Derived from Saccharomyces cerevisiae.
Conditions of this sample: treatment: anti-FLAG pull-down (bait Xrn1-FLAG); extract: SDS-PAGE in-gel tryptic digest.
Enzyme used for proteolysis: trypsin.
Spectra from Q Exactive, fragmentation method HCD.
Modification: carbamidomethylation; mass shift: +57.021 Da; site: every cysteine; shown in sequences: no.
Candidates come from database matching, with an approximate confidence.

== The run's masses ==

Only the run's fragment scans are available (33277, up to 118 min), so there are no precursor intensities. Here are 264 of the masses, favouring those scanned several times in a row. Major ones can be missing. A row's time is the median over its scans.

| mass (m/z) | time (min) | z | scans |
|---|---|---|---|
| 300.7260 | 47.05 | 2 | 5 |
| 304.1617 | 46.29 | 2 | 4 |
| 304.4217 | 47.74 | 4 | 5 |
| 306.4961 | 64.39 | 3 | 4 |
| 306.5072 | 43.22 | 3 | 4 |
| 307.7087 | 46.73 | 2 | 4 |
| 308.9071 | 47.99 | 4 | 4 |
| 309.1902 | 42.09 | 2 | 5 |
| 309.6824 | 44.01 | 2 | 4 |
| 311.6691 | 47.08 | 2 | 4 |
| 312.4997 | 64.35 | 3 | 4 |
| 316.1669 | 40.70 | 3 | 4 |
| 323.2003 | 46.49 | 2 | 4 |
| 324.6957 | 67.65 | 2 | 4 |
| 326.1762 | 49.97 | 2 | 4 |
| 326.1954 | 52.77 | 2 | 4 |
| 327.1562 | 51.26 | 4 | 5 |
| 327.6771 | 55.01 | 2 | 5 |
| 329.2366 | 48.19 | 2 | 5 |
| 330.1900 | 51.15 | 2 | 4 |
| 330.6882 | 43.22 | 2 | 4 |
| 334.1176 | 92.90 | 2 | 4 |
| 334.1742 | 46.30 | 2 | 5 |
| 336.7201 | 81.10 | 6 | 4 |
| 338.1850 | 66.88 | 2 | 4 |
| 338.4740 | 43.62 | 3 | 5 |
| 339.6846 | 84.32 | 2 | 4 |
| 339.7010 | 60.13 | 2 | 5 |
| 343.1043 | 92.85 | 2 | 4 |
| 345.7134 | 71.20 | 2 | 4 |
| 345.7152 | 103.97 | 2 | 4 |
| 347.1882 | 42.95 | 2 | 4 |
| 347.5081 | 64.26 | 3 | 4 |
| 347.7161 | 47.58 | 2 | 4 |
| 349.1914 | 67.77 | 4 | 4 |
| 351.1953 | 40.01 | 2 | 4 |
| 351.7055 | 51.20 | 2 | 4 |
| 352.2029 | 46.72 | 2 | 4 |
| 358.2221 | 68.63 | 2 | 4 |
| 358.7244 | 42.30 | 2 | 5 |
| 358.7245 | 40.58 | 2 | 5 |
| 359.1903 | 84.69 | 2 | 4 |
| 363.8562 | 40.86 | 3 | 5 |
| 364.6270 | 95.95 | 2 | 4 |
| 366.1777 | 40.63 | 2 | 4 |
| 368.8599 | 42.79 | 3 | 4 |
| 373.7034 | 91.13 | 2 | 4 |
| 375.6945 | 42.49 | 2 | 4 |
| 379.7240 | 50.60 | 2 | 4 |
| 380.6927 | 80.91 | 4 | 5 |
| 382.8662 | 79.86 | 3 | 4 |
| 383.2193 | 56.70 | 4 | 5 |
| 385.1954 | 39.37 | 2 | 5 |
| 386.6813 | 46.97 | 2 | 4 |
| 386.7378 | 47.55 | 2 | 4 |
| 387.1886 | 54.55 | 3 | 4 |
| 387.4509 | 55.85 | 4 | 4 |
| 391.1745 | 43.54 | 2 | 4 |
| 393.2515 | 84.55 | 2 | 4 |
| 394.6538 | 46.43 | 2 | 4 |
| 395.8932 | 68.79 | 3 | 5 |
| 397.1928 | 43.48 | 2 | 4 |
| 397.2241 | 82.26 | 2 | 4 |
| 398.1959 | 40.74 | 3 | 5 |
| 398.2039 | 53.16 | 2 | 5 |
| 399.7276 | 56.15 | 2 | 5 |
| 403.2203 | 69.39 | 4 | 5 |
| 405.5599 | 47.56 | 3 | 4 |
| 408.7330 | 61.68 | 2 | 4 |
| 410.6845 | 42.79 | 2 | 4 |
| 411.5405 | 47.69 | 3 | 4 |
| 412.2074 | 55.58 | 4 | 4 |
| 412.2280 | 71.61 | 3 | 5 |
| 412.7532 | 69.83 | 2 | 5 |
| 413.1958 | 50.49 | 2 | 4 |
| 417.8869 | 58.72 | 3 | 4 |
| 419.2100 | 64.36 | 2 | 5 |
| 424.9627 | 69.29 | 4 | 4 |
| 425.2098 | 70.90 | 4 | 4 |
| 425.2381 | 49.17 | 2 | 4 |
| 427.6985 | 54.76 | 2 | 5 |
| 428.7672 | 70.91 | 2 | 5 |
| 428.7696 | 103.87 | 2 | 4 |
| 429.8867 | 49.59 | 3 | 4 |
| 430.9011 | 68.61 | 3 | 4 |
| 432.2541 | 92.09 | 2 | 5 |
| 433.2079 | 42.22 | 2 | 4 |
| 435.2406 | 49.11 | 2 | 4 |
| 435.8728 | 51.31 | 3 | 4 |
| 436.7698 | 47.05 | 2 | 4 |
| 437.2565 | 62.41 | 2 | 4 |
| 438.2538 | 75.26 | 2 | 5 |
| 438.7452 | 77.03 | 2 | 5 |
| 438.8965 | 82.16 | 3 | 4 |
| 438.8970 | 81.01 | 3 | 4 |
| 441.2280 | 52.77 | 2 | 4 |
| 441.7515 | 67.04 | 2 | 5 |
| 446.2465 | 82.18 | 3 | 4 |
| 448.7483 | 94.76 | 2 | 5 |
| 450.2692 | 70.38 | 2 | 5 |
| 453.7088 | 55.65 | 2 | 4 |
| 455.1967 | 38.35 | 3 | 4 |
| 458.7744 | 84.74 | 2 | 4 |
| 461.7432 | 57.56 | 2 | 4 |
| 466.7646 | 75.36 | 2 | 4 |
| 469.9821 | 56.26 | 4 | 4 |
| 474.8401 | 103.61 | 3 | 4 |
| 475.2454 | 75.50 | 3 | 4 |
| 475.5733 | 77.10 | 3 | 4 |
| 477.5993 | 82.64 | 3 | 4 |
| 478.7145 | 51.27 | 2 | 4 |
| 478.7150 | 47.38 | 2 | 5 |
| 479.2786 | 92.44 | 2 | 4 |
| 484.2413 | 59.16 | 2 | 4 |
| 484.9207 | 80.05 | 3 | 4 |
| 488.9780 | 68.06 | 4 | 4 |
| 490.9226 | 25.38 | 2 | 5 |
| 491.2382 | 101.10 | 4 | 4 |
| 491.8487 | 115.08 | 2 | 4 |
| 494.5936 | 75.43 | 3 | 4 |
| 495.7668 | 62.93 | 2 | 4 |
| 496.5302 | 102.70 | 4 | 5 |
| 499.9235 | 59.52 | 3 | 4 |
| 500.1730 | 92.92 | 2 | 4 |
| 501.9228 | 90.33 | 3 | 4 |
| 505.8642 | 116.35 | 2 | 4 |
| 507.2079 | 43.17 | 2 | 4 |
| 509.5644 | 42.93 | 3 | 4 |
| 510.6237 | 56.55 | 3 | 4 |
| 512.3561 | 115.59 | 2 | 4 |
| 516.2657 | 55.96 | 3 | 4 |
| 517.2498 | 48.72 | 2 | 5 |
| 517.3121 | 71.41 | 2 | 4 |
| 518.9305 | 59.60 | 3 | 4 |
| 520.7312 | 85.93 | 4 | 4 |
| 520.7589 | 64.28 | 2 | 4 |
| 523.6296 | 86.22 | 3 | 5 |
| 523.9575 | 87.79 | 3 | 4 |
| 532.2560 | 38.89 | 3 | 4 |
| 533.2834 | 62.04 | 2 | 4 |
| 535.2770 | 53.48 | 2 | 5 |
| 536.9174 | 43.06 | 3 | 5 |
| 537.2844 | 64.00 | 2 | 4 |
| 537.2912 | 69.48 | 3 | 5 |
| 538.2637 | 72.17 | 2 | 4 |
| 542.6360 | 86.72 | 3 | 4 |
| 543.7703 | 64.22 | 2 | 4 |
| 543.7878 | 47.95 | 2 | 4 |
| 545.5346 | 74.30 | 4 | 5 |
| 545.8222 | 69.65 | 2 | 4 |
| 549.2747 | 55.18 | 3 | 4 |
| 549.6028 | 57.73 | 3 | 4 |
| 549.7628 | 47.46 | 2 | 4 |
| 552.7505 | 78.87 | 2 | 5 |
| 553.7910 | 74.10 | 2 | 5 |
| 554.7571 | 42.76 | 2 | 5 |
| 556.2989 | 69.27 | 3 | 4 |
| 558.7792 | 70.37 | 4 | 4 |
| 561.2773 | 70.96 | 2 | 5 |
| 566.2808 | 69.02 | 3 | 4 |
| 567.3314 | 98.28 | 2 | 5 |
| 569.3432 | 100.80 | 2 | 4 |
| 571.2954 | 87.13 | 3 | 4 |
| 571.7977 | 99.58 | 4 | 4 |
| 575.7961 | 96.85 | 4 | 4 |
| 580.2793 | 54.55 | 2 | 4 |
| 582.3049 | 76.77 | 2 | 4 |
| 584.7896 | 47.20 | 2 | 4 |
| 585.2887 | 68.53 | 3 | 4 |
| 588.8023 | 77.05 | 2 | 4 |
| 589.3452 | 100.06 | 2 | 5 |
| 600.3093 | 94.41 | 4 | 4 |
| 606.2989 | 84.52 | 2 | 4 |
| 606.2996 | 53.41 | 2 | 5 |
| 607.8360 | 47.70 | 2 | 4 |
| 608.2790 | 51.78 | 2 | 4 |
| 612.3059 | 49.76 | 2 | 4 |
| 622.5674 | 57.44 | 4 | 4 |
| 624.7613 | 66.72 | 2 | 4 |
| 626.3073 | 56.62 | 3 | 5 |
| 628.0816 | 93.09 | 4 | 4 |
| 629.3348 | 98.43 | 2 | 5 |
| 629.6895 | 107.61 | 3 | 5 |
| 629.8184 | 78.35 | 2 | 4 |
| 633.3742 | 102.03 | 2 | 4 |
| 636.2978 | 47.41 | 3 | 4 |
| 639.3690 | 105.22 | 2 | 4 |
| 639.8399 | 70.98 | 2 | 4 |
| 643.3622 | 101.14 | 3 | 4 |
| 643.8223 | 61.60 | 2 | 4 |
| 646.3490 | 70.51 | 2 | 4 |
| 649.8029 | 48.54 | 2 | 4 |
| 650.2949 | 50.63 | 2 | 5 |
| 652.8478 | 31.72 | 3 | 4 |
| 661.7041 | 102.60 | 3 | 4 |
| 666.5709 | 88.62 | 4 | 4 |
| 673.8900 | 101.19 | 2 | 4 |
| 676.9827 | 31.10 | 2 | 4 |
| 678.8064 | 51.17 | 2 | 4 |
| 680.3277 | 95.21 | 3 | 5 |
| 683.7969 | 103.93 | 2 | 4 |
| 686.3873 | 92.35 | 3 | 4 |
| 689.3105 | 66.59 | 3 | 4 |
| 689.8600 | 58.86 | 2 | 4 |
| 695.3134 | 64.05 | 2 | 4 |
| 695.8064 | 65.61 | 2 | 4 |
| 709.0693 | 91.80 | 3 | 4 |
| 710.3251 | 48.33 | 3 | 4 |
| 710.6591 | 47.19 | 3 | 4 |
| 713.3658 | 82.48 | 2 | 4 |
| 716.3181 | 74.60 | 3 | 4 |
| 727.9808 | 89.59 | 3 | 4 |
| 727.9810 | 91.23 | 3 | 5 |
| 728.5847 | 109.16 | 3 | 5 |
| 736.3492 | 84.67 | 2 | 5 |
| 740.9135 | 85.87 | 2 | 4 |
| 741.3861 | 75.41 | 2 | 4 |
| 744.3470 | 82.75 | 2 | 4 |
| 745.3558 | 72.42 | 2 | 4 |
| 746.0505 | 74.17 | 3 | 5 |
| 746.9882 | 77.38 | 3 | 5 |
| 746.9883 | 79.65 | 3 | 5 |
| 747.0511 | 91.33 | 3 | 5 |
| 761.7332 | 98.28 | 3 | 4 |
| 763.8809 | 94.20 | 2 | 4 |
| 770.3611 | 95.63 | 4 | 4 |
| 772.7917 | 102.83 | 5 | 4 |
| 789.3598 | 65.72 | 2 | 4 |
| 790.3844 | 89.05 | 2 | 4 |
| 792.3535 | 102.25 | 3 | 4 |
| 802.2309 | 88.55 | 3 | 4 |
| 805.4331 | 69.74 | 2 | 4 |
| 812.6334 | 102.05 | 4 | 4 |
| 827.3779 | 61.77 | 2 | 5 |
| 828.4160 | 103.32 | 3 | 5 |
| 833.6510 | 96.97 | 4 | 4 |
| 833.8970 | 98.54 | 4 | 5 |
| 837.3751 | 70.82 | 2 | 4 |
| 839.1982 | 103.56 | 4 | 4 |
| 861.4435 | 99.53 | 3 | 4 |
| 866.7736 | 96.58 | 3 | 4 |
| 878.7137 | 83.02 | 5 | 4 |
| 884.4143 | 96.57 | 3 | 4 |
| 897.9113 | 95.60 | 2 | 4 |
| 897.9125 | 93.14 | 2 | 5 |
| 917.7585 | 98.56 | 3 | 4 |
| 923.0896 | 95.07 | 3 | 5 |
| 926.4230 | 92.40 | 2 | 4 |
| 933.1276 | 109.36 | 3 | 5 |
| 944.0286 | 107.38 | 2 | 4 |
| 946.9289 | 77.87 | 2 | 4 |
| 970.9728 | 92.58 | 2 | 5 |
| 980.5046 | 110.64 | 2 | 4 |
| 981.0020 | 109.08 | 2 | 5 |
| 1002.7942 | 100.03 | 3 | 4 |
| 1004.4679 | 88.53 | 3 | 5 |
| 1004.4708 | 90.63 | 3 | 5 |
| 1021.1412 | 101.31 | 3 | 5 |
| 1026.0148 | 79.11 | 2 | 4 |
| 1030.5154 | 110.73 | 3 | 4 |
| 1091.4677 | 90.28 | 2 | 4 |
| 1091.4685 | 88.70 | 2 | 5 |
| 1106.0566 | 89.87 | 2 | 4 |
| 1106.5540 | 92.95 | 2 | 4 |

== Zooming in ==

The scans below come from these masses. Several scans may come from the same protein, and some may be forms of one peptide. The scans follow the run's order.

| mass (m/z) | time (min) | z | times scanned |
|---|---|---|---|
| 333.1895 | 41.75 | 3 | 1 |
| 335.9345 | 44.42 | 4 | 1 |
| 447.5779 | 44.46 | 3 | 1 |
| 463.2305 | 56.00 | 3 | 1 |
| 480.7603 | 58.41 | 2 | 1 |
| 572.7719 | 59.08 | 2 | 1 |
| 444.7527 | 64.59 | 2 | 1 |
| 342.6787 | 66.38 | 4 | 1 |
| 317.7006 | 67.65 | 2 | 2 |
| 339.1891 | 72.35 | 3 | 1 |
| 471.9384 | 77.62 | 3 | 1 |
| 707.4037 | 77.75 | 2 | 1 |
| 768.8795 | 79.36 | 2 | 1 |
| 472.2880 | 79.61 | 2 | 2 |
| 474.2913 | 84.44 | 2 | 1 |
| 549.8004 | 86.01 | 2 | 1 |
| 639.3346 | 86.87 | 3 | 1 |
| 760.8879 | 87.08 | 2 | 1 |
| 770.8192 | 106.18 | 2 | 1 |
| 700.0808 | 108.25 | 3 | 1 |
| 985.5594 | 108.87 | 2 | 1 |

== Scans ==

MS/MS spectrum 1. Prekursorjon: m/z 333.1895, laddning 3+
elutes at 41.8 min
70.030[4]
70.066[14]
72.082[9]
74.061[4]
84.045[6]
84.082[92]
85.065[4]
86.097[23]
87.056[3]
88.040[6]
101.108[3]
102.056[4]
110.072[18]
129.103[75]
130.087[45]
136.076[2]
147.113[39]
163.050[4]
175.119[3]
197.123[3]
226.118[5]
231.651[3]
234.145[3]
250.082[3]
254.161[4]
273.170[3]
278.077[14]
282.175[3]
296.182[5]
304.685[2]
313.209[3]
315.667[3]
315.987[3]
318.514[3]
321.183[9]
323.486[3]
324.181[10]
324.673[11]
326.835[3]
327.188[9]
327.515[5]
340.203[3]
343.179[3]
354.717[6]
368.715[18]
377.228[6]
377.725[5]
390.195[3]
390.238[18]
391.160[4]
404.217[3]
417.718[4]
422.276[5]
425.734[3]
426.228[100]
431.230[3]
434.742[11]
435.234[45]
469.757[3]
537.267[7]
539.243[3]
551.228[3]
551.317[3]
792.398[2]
Ions assigned: 70.066: imm. P, 74.061: y1++, 84.082: imm. K-NH3, 88.040: imm. D, 101.108: imm. K, 129.103: y1-H2O, 130.087: y1-NH3, 147.113: y1, 197.123: b3-NH3++, 254.161: b4++, 296.182: b2-NH3, 304.685: b5++, 313.209: b2, 327.188: precursor-H2O+++, 327.515: precursor-NH3+++, 340.203: b6++, 343.179: y7++, 368.715: b7++, 390.195: y4, 417.718: b8-NH3++, 426.228: b8++, 539.243: internal PPTAGD
Top candidate: RRPPTAGDK
Probability: 99%
Protein: Myosin-3 (MYO3, P36006) (or a close relative)

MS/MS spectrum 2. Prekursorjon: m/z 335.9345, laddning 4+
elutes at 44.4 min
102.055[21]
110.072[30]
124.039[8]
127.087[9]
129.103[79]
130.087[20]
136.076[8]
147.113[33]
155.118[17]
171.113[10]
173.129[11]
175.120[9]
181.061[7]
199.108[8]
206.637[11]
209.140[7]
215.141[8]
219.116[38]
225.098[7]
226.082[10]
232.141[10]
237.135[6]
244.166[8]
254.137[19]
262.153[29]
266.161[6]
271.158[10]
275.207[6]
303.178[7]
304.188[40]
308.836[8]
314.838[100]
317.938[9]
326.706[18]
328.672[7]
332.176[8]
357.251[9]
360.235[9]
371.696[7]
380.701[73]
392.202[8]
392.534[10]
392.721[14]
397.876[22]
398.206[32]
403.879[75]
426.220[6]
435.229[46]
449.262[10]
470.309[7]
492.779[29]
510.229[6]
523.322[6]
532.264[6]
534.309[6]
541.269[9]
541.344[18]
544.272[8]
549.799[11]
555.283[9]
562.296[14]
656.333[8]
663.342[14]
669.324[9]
Ions assigned: 102.055: imm. E, 110.072: imm. H, 129.103: y1-H2O, 130.087: y1-NH3, 147.113: y1, 206.637: y3++, 215.141: a2, 271.158: y4++, 275.207: y2, 328.672: y5++, 392.202: b7-NH3++, 392.721: y6++, 449.262: y7++, 492.779: y8++, 510.229: internal KDEH, 549.799: y9++, 656.333: y5
Top candidate: LENSLKDEHKK
Probability: 99%
Protein: ATP-dependent RNA helicase DBP6 (DBP6, P53734)

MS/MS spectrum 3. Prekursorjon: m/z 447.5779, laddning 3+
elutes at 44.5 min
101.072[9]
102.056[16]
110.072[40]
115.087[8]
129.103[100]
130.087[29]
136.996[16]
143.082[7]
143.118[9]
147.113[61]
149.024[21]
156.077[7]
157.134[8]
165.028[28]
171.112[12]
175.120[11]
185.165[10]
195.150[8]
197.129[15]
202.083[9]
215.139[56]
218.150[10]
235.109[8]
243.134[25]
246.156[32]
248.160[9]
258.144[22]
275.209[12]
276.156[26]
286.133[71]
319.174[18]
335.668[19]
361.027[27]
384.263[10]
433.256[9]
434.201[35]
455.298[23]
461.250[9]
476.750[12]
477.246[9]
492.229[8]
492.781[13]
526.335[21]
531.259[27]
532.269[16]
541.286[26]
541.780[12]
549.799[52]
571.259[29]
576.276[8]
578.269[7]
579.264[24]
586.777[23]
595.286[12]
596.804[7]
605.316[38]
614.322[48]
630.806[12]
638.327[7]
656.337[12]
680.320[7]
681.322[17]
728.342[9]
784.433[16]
Same neutral mass as scan 2, at another charge and at about the same time. The peaks in common include that scan's y1, y2, y5, y8++ and y9++.
Ions assigned: 102.056: imm. E, 110.072: imm. H, 129.103: y1-H2O, 130.087: y1-NH3, 147.113: y1, 215.139: a2, 243.134: b2, 275.209: y2, 492.781: y8++, 541.286: y9-NH3++, 549.799: y9++, 605.316: y10-H2O++, 614.322: y10++, 638.327: y5-H2O, 656.337: y5, 784.433: y6
Top candidate: LENSLKDEHKK
Probability: 99%
Protein: ATP-dependent RNA helicase DBP6 (DBP6, P53734)

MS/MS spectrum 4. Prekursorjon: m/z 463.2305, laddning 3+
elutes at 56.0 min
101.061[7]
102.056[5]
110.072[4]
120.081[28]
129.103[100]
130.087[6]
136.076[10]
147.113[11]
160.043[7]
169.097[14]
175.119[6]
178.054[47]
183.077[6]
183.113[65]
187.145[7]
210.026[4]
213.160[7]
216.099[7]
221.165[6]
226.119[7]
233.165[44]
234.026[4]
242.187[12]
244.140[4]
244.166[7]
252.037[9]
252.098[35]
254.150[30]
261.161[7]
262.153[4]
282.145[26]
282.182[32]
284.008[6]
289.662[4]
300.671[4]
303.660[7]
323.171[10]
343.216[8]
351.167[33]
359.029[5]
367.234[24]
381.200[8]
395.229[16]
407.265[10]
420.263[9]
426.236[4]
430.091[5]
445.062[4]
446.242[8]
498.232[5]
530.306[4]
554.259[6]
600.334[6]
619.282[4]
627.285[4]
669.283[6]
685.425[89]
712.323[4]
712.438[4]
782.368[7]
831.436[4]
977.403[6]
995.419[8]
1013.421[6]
Ions assigned: 102.056: imm. E, 110.072: imm. H, 136.076: imm. Y, 175.119: y1, 244.140: b2, 262.153: y2, 303.660: b5++, 381.200: b3, 554.259: y4, 669.283: y5, 782.368: y6
Top candidate: SRHPQLDYESR
Probability: 90%
Protein: Casein kinase I homolog HRR25 (HRR25, P29295)

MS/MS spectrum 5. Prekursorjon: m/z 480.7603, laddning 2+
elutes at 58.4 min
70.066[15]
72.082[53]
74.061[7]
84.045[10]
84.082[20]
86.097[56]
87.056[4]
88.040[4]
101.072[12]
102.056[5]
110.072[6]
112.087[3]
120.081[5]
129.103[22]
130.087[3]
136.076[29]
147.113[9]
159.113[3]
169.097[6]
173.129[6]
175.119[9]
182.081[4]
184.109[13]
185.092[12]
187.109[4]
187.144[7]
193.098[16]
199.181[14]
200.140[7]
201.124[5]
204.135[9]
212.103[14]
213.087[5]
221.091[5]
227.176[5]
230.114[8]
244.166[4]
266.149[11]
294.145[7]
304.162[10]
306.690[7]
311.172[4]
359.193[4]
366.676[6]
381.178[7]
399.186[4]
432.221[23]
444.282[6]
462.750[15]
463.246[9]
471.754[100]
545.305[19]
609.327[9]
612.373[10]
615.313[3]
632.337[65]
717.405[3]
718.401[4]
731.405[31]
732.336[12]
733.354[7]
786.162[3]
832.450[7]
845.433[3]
Ions assigned: 72.082: imm. V, 74.061: imm. T, 84.045: imm. E-H2O, 86.097: imm. L/I, 101.072: a1, 102.056: imm. E, 112.087: imm. R-NH3, 159.113: internal VS-CO, 169.097: internal VS-H2O, 173.129: internal TV-CO, 175.119: y1, 187.109: internal VS, 201.124: internal TV, 212.103: b2-H2O, 213.087: b2-NH3, 230.114: b2, 304.162: y2, 311.172: b3-H2O, 399.186: b4-NH3, 432.221: y3, 471.754: precursor-H2O++, 545.305: y4, 615.313: y5-NH3, 632.337: y5, 731.405: y6, 832.450: y7
Top candidate: QTVSLQER
Probability: 99%
Protein: ATP-dependent RNA helicase DBP6 (DBP6, P53734)

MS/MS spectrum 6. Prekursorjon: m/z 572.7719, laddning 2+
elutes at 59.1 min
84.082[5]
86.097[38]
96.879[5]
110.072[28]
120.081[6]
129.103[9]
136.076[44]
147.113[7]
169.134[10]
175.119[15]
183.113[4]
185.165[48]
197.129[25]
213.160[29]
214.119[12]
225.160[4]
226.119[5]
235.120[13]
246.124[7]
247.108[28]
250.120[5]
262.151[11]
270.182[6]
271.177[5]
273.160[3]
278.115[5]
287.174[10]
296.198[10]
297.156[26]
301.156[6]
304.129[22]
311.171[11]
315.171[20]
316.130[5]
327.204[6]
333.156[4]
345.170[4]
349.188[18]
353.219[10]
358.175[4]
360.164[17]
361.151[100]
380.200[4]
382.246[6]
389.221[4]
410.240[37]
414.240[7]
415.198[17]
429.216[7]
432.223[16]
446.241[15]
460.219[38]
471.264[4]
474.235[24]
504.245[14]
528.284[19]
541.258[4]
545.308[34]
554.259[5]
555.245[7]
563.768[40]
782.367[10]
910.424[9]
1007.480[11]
Compared with scan 4, this peptide measures about 243.14 Da lighter. Shared peaks include scan 4's y1, y2, y4 and y6.
Ions assigned: 86.097: imm. L/I, 110.072: imm. H, 136.076: imm. Y, 175.119: y1, 235.120: b2, 262.151: y2, 345.170: b3-H2O, 504.245: y8++, 554.259: y4, 563.768: precursor-H2O++, 782.367: y6, 910.424: y7, 1007.480: y8
Top candidate: HPQLDYESR
Probability: 99%
Protein: Casein kinase I homolog HRR25 (HRR25, P29295)

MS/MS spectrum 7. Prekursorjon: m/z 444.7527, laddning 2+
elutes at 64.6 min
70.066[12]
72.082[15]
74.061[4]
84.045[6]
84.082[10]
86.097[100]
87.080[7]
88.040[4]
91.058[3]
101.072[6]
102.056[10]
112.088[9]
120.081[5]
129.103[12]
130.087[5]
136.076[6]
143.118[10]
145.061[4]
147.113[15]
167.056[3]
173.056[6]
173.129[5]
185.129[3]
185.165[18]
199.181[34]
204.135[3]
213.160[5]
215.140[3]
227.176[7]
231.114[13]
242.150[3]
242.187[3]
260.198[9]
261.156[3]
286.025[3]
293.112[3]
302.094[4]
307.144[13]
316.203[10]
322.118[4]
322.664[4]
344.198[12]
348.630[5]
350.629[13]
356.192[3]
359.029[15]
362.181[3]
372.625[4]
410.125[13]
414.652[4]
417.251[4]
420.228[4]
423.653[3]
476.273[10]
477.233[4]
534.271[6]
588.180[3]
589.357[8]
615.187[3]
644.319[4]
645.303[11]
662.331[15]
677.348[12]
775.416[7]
Ions assigned: 84.045: imm. Q-NH3, 84.082: imm. K-NH3, 86.097: imm. L/I, 101.072: imm. Q, 129.103: y1-H2O, 130.087: y1-NH3, 147.113: y1, 199.181: a2, 227.176: b2, 307.144: y2, 356.192: internal LQN, 420.228: y3, 534.271: y4, 645.303: y5-NH3, 662.331: y5, 775.416: y6
Top candidate: LLQNICK
Probability: 99%
Protein: ATP-dependent RNA helicase DBP6 (DBP6, P53734)

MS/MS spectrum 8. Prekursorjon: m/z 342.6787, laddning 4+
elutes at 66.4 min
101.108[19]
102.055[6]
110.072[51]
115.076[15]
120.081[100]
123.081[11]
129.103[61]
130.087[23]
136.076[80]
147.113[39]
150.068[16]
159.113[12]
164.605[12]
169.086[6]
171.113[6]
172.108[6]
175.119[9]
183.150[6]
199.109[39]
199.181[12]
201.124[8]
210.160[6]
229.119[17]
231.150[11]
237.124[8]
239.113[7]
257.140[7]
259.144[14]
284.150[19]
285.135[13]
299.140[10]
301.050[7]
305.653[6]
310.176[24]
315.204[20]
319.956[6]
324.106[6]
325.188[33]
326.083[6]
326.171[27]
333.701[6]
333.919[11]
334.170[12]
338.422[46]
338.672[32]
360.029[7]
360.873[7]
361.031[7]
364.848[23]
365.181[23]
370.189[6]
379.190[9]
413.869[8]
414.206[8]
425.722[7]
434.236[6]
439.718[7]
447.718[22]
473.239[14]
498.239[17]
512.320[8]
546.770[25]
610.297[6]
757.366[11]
Ions assigned: 101.108: a1, 110.072: imm. H, 120.081: imm. F, 129.103: y1-H2O, 130.087: y1-NH3, 136.076: imm. Y, 147.113: y1, 171.113: internal PT-CO, 199.109: internal PT, 237.124: y3++, 239.113: internal TH, 257.140: internal HF-CO, 259.144: b2-NH3, 285.135: internal HF, 305.653: y4++, 310.176: y2, 338.422: precursor-NH3++++, 338.672: precursor-NH3++++ iso1, 364.848: y8+++, 365.181: y8+++ iso1, 379.190: y5++, 413.869: y9+++, 414.206: y9+++ iso1, 439.718: b7-NH3++, 447.718: y6++, 473.239: y3, 498.239: y7++, 546.770: y8++, 610.297: y4, 757.366: y5
Top candidate: KFPTHFHYYK
Probability: 99%
Protein: Casein kinase I homolog HRR25 (HRR25, P29295)

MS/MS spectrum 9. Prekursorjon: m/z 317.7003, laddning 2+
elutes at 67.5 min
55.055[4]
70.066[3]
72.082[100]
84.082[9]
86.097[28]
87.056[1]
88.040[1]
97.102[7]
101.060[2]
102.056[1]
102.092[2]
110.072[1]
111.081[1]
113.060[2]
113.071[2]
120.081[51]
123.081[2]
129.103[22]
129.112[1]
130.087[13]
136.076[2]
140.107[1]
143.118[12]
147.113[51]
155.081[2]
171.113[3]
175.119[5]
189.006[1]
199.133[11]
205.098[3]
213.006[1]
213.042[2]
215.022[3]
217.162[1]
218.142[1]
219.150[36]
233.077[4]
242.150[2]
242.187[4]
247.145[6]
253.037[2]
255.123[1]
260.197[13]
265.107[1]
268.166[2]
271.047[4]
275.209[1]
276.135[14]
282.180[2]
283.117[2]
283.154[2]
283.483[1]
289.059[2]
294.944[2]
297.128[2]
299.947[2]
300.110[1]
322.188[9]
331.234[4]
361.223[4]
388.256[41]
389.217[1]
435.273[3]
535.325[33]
Ions assigned: nothing assigned
Top candidate: unassigned

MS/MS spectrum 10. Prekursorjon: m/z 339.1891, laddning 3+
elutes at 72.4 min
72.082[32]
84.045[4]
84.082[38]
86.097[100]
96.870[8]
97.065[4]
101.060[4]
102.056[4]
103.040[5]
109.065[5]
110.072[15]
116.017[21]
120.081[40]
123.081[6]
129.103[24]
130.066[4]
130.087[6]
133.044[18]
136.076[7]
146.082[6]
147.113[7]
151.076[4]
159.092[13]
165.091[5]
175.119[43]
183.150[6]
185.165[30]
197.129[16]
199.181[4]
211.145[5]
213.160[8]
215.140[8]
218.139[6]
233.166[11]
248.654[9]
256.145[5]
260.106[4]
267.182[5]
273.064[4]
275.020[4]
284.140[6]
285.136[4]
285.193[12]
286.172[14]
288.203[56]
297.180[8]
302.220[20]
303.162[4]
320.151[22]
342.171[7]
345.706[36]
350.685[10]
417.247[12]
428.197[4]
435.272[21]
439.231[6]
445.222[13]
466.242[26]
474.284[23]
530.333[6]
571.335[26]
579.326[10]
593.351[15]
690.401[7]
Ions assigned: 72.082: imm. V, 84.082: imm. K-NH3, 86.097: imm. L/I, 133.044: imm. C(cam), 159.092: imm. W, 175.119: y1, 267.182: b3-H2O, 285.193: b3, 286.172: y4++, 288.203: y2, 428.197: b4-NH3, 445.222: b4, 474.284: y3, 571.335: y4
Top candidate: KGVCPWIR
Probability: 99%
Protein: WD repeat-containing protein JIP5 (JIP5, Q06214)

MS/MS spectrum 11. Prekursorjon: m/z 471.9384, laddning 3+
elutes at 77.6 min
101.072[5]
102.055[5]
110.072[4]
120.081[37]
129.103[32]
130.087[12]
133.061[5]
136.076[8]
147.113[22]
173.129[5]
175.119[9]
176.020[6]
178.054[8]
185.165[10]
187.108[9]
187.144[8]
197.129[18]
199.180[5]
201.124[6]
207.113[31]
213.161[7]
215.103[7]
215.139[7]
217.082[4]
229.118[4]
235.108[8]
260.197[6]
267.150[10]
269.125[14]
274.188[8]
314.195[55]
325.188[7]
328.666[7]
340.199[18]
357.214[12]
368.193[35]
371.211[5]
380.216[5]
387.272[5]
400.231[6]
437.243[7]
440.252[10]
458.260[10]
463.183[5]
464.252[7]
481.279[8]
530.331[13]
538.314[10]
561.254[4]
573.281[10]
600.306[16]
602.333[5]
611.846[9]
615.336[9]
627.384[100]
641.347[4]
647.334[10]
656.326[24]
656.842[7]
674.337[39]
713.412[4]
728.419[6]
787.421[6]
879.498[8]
Ions assigned: 129.103: y1-H2O, 130.087: y1-NH3, 147.113: y1, 217.082: b2, 260.197: y2, 269.125: internal PGN, 314.195: y6++, 328.666: b6-H2O++, 357.214: y10+++, 368.193: internal PGNV, 440.252: b4-H2O, 458.260: b4, 481.279: internal PGNVI, 530.331: y5, 627.384: y6, 656.326: b6-H2O, 674.337: b6, 787.421: b7
Top candidate: TDKLDTLPGNVIK
Probability: 99%
Protein: ATP-dependent RNA helicase DBP6 (DBP6, P53734)

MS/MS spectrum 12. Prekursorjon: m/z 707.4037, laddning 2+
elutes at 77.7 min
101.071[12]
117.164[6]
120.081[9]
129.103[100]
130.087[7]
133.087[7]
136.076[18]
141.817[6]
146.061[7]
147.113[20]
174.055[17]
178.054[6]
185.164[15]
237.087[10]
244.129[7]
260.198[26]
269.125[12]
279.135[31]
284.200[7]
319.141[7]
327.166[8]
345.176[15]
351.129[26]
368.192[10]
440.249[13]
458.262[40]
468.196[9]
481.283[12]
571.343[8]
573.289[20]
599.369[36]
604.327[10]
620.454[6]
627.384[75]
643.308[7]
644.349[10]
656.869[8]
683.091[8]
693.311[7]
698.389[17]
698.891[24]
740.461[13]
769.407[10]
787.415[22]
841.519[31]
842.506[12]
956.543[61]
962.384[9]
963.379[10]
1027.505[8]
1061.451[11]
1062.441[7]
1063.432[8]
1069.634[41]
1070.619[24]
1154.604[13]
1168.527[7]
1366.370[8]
Same neutral mass as scan 11, in a different charge state and at about the same time. Shared peaks include that scan's b4, b7, y1, y2 and y6.
Ions assigned: 129.103: y1-H2O, 130.087: y1-NH3, 147.113: y1, 244.129: internal DK, 260.198: y2, 269.125: internal PGN, 327.166: b3-H2O, 345.176: b3, 368.192: internal PGNV, 440.249: b4-H2O, 458.262: b4, 573.289: b5, 599.369: y11++, 627.384: y6, 656.869: y12++, 698.389: precursor-H2O++, 698.891: precursor-NH3++, 740.461: y7, 769.407: b7-H2O, 787.415: b7, 841.519: y8, 956.543: y9, 1069.634: y10, 1154.604: b11
Top candidate: TDKLDTLPGNVIK
Probability: 99%
Protein: ATP-dependent RNA helicase DBP6 (DBP6, P53734)

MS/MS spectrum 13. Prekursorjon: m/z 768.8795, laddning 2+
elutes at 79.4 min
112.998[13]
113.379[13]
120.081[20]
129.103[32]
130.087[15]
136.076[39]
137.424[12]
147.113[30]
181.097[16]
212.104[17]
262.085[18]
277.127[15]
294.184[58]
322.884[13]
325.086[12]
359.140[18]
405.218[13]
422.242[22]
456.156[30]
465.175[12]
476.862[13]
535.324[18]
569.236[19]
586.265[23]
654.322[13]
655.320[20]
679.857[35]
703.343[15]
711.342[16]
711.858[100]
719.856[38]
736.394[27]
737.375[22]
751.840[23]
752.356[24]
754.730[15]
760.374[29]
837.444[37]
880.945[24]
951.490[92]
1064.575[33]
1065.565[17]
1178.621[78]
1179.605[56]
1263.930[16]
Ions assigned: 120.081: imm. F, 129.103: y1-H2O, 130.087: y1-NH3, 147.113: y1, 212.104: b2, 262.085: internal M[+15.9949]N, 294.184: y2, 359.140: b3, 405.218: y3-NH3, 422.242: y3, 456.156: b4-NH3, 535.324: y4, 569.236: b5-NH3, 586.265: b5, 654.322: y11-H2O++, 679.857: y12-CH4SO++, 703.343: y12-NH3++, 711.858: y12++, 736.394: y6, 760.374: precursor-NH3++, 837.444: y7, 951.490: y8, 1064.575: y9, 1178.621: y10
Top candidate: NPM[+15.9949]NLNTNSLQFK
Probability: 99%
Protein: ATP-dependent RNA helicase DBP6 (DBP6, P53734)

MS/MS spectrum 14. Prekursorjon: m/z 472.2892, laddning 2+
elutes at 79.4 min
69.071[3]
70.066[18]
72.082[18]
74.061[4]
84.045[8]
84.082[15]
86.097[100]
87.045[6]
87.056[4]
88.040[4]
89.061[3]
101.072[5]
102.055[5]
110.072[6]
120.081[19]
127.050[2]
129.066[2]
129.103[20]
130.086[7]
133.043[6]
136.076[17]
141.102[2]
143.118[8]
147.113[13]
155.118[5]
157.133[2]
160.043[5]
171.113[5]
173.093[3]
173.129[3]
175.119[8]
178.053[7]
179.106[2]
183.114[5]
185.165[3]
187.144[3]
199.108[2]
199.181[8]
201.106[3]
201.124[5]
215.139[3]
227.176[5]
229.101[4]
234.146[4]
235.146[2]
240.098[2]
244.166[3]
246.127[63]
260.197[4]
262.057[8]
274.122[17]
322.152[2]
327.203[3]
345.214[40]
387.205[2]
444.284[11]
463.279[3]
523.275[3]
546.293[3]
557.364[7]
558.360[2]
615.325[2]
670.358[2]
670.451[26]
Ions assigned: 70.066: imm. P, 72.082: imm. V, 74.061: imm. T, 84.082: imm. K-NH3, 86.097: imm. L/I, 129.103: y1-H2O, 130.086: y1-NH3, 133.043: a1, 147.113: y1, 171.113: internal PT-CO, 199.108: internal PT, 199.181: internal II-CO, 227.176: internal II, 246.127: a2, 274.122: b2, 327.203: y3-H2O, 345.214: y3, 387.205: b3, 444.284: y4, 463.279: precursor-H2O++, 557.364: y5, 670.451: y6
Top candidate: CIIIVPTK
Probability: 98%
Protein: ATP-dependent RNA helicase DBP6 (DBP6, P53734)

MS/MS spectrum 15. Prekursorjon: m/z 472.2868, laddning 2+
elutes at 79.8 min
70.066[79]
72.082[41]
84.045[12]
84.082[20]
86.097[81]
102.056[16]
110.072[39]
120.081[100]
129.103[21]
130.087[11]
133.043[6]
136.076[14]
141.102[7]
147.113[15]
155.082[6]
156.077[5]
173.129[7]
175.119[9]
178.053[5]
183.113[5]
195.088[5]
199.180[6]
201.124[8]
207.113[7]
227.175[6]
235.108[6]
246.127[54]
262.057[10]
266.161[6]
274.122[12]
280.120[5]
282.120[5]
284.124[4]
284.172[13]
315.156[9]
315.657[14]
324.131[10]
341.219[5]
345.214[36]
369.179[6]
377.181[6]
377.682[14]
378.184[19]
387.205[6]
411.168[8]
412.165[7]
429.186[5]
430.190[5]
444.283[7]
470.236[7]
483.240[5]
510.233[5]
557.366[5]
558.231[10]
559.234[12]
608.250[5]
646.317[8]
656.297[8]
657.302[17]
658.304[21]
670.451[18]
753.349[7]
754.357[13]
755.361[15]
The same precursor as scan 14 and at about the same time. Shared peaks include that scan's b2, b3, y1, y3, y4, y5 and y6.
Ions assigned: 70.066: imm. P, 72.082: imm. V, 84.082: imm. K-NH3, 86.097: imm. L/I, 129.103: y1-H2O, 130.087: y1-NH3, 133.043: a1, 147.113: y1, 246.127: a2, 274.122: b2, 345.214: y3, 387.205: b3, 444.283: y4, 557.366: y5, 670.451: y6
Top candidate: CIIIVPTK
Probability: 99%
Protein: ATP-dependent RNA helicase DBP6 (DBP6, P53734)

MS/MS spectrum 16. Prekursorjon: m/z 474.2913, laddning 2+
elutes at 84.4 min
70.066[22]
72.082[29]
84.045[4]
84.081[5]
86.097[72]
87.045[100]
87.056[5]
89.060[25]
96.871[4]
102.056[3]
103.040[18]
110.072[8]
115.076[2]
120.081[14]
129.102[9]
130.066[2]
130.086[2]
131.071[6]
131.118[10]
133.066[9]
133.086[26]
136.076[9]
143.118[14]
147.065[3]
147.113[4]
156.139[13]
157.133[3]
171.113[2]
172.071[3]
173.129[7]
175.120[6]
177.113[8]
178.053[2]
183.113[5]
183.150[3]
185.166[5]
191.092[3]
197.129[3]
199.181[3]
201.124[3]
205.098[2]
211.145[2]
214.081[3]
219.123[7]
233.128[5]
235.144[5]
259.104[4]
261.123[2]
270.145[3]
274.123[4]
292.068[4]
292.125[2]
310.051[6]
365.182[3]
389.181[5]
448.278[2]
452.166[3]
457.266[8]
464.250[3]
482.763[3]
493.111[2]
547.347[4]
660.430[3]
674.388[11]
Ions assigned: 72.082: imm. V, 84.081: imm. K-NH3, 86.097: imm. L/I, 129.102: y1-H2O, 130.086: y1-NH3, 147.113: y1, 270.145: b3-H2O, 448.278: y4, 547.347: y5, 660.430: y6
Top candidate: SSLIVSLTK
Probability: 98%
Protein: Mitochondrial Rho GTPase 1 (GEM1, P39722)

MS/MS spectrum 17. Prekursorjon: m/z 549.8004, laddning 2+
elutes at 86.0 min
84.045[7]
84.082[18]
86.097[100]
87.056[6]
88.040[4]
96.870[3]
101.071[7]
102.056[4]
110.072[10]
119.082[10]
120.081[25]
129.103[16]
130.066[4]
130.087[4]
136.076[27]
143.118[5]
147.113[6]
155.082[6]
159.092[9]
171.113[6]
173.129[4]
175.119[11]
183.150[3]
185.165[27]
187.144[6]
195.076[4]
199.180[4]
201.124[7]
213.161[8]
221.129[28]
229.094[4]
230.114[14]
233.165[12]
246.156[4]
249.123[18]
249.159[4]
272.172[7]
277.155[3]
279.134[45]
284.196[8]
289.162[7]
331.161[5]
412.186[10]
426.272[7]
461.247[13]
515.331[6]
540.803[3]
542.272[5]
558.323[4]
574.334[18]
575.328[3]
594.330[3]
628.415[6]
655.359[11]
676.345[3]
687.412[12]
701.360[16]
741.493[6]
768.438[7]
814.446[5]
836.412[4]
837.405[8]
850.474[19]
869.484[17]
Ions assigned: 84.045: imm. Q-NH3, 86.097: imm. L/I, 101.071: imm. Q, 120.081: imm. F, 136.076: imm. Y, 143.118: internal IG-CO, 171.113: internal IG, 175.119: y1, 221.129: a2, 230.114: internal QT, 249.123: b2, 249.159: internal YI-CO, 277.155: internal YI, 284.196: internal IIG, 412.186: b3, 461.247: y4, 540.803: precursor-H2O++, 574.334: y5, 687.412: y6, 850.474: y7
Top candidate: TFYIIGQTR
Probability: 99%
Protein: Myosin-3 (MYO3, P36006)

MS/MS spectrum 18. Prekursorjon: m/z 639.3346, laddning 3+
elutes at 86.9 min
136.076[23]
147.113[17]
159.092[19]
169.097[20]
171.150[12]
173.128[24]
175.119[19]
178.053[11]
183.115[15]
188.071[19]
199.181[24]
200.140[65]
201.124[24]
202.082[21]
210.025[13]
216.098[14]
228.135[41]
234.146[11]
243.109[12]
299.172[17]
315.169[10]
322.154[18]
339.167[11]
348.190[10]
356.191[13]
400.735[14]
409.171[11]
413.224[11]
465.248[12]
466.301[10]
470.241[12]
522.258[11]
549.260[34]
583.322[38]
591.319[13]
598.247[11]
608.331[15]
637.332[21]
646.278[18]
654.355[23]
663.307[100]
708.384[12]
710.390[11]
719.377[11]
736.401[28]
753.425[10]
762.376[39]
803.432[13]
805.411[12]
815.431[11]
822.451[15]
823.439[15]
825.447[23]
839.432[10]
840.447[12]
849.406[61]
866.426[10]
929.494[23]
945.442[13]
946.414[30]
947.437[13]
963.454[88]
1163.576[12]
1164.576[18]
Ions assigned: 147.113: y1, 173.128: internal SI-CO, 183.115: internal SI-H2O, 200.140: a2, 201.124: internal SI, 202.082: internal NS, 228.135: b2, 234.146: y2, 243.109: internal QN, 299.172: internal NLA, 315.169: internal SIN, 339.167: b3-NH3, 348.190: y3, 356.191: b3, 470.241: b4, 549.260: y5, 583.322: b5, 637.332: b6-NH3, 646.278: y6-NH3, 654.355: b6, 663.307: y6, 736.401: b7-NH3, 753.425: b7, 762.376: y7, 822.451: b8-H2O, 823.439: b8-NH3, 840.447: b8, 849.406: y8, 945.442: y9-H2O, 946.414: y9-NH3, 963.454: y9, 1163.576: y11
Top candidate: NLQNLAVSINSVNSNNSK
Probability: 99%
Protein: ATP-dependent RNA helicase DBP6 (DBP6, P53734)

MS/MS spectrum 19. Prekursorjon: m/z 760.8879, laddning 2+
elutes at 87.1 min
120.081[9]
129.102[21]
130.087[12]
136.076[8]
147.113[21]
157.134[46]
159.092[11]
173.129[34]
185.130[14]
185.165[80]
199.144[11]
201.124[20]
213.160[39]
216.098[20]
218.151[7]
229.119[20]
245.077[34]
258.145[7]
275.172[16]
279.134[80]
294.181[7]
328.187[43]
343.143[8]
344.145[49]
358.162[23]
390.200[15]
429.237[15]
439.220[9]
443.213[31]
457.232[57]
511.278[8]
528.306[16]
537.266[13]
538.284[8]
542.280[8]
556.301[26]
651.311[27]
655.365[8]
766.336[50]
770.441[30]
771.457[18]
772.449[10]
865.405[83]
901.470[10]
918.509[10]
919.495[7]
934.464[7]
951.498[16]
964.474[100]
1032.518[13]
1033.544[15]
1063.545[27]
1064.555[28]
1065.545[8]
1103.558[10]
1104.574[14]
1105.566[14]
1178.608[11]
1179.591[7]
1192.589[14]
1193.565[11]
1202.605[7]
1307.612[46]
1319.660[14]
Against scan 13, the neutral mass is about 15.98 Da lighter. Shared peaks include scan 13's y1, y2, y8, y9 and y10.
Ions assigned: 120.081: imm. F, 129.102: y1-H2O, 130.087: y1-NH3, 147.113: y1, 294.181: y2, 343.143: b3, 934.464: y8-NH3, 951.498: y8, 1064.555: y9, 1178.608: y10
Top candidate: NPMNLNTNSLQFK
Probability: 80%
Competing matches: other (prob. 20%)
Protein: ATP-dependent RNA helicase DBP6 (DBP6, P53734), if the peptide is right

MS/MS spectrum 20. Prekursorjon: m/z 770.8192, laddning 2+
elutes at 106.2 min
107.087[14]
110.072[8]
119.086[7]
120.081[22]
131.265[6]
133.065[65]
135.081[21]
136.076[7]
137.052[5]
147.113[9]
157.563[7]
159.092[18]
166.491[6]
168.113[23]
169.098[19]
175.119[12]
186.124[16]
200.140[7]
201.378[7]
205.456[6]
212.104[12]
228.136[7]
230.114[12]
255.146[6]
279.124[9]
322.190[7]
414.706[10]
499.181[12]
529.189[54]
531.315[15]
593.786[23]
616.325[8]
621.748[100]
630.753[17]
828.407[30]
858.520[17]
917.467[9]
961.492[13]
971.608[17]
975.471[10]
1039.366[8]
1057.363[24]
Ions assigned: nothing assigned
Top candidate: no reliable match

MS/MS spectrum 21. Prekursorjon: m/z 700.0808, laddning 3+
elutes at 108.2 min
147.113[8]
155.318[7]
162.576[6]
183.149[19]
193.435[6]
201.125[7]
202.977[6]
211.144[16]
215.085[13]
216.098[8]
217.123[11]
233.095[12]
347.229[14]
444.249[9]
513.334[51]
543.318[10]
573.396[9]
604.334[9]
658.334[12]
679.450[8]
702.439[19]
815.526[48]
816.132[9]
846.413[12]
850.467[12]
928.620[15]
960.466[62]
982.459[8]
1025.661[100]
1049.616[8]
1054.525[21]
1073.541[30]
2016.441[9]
Ions assigned: 147.113: y1, 183.149: internal LP-CO, 201.125: internal LS, 211.144: internal LP, 216.098: internal TN, 347.229: y3, 444.249: b4, 513.334: y9++, 543.318: b5, 573.396: y5, 658.334: b6, 702.439: y6, 815.526: y7, 846.413: b8, 928.620: y8, 960.466: b9, 1025.661: y9, 1073.541: b10
Top candidate: KTDVVDSTNLPILELLSLK
Probability: 90%
Protein: WD repeat-containing protein JIP5 (JIP5, Q06214)

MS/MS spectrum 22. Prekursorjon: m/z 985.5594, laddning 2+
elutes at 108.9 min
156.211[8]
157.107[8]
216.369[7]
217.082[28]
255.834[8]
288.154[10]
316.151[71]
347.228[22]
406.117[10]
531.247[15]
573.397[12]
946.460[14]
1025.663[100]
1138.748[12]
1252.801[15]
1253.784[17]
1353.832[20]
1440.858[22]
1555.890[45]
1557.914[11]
Relative to scan 21, the neutral mass is about 128.12 Da lighter. Shared peaks include scan 21's y3, y5 and y9.
Ions assigned: 217.082: b2, 288.154: a3, 316.151: b3, 347.228: y3, 573.397: y5, 1025.663: y9, 1138.748: y10, 1252.801: y11, 1353.832: y12, 1440.858: y13, 1555.890: y14
Top candidate: TDVVDSTNLPILELLSLK
Probability: 99%
Protein: WD repeat-containing protein JIP5 (JIP5, Q06214)

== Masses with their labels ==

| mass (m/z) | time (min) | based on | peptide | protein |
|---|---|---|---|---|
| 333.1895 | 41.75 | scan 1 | RRPPTAGDK | MYO3 (or a close relative) |
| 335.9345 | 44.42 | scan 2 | LENSLKDEHKK | DBP6 |
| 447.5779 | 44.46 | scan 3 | LENSLKDEHKK | DBP6 |
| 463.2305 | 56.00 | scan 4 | SRHPQLDYESR | HRR25 |
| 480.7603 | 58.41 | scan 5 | QTVSLQER | DBP6 |
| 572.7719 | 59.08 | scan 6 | HPQLDYESR | HRR25 |
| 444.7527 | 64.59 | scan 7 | LLQNICK | DBP6 |
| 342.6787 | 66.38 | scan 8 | KFPTHFHYYK | HRR25 |
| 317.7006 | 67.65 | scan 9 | not assigned | - |
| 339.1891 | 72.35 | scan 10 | KGVCPWIR | JIP5 |
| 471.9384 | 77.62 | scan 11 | TDKLDTLPGNVIK | DBP6 |
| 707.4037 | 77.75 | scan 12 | TDKLDTLPGNVIK | DBP6 |
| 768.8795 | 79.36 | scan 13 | NPM[+15.9949]NLNTNSLQFK | DBP6 |
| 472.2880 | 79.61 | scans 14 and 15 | CIIIVPTK | DBP6 |
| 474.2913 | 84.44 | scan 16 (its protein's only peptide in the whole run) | SSLIVSLTK | GEM1 (rests on one peptide) |
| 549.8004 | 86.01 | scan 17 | TFYIIGQTR | MYO3 |
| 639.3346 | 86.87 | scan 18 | NLQNLAVSINSVNSNNSK | DBP6 |
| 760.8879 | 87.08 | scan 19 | NPMNLNTNSLQFK (uncertain) | DBP6, if the peptide is right |
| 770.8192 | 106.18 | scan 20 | not assigned | - |
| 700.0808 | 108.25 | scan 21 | KTDVVDSTNLPILELLSLK | JIP5 |
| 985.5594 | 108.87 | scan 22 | TDVVDSTNLPILELLSLK | JIP5 |

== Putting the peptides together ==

- Scans 1 and 17: 2 peptides of Myosin-3 (MYO3, P36006). These scans cover residues 575-583 and 841-849 of its 1272 residues. 1 of the peptides could also come from a close relative.
- Scans 2, 3, 5, 7, 11, 12, 13, 14, 15 and 18: 7 peptides of ATP-dependent RNA helicase DBP6 (DBP6, P53734). These scans cover residues 99-106, 142-154, 185-191, 262-269, 295-305, 364-376 and 483-500 of its 629 residues. Scan 19 may belong here too.
- Scans 4, 6 and 8: 3 peptides of Casein kinase I homolog HRR25 (HRR25, P29295). These scans cover residues 44-54 and 343-352 of its 494 residues.
- Scans 10, 21 and 22: 3 peptides of WD repeat-containing protein JIP5 (JIP5, Q06214). These scans cover residues 7-25 and 80-87 of its 492 residues.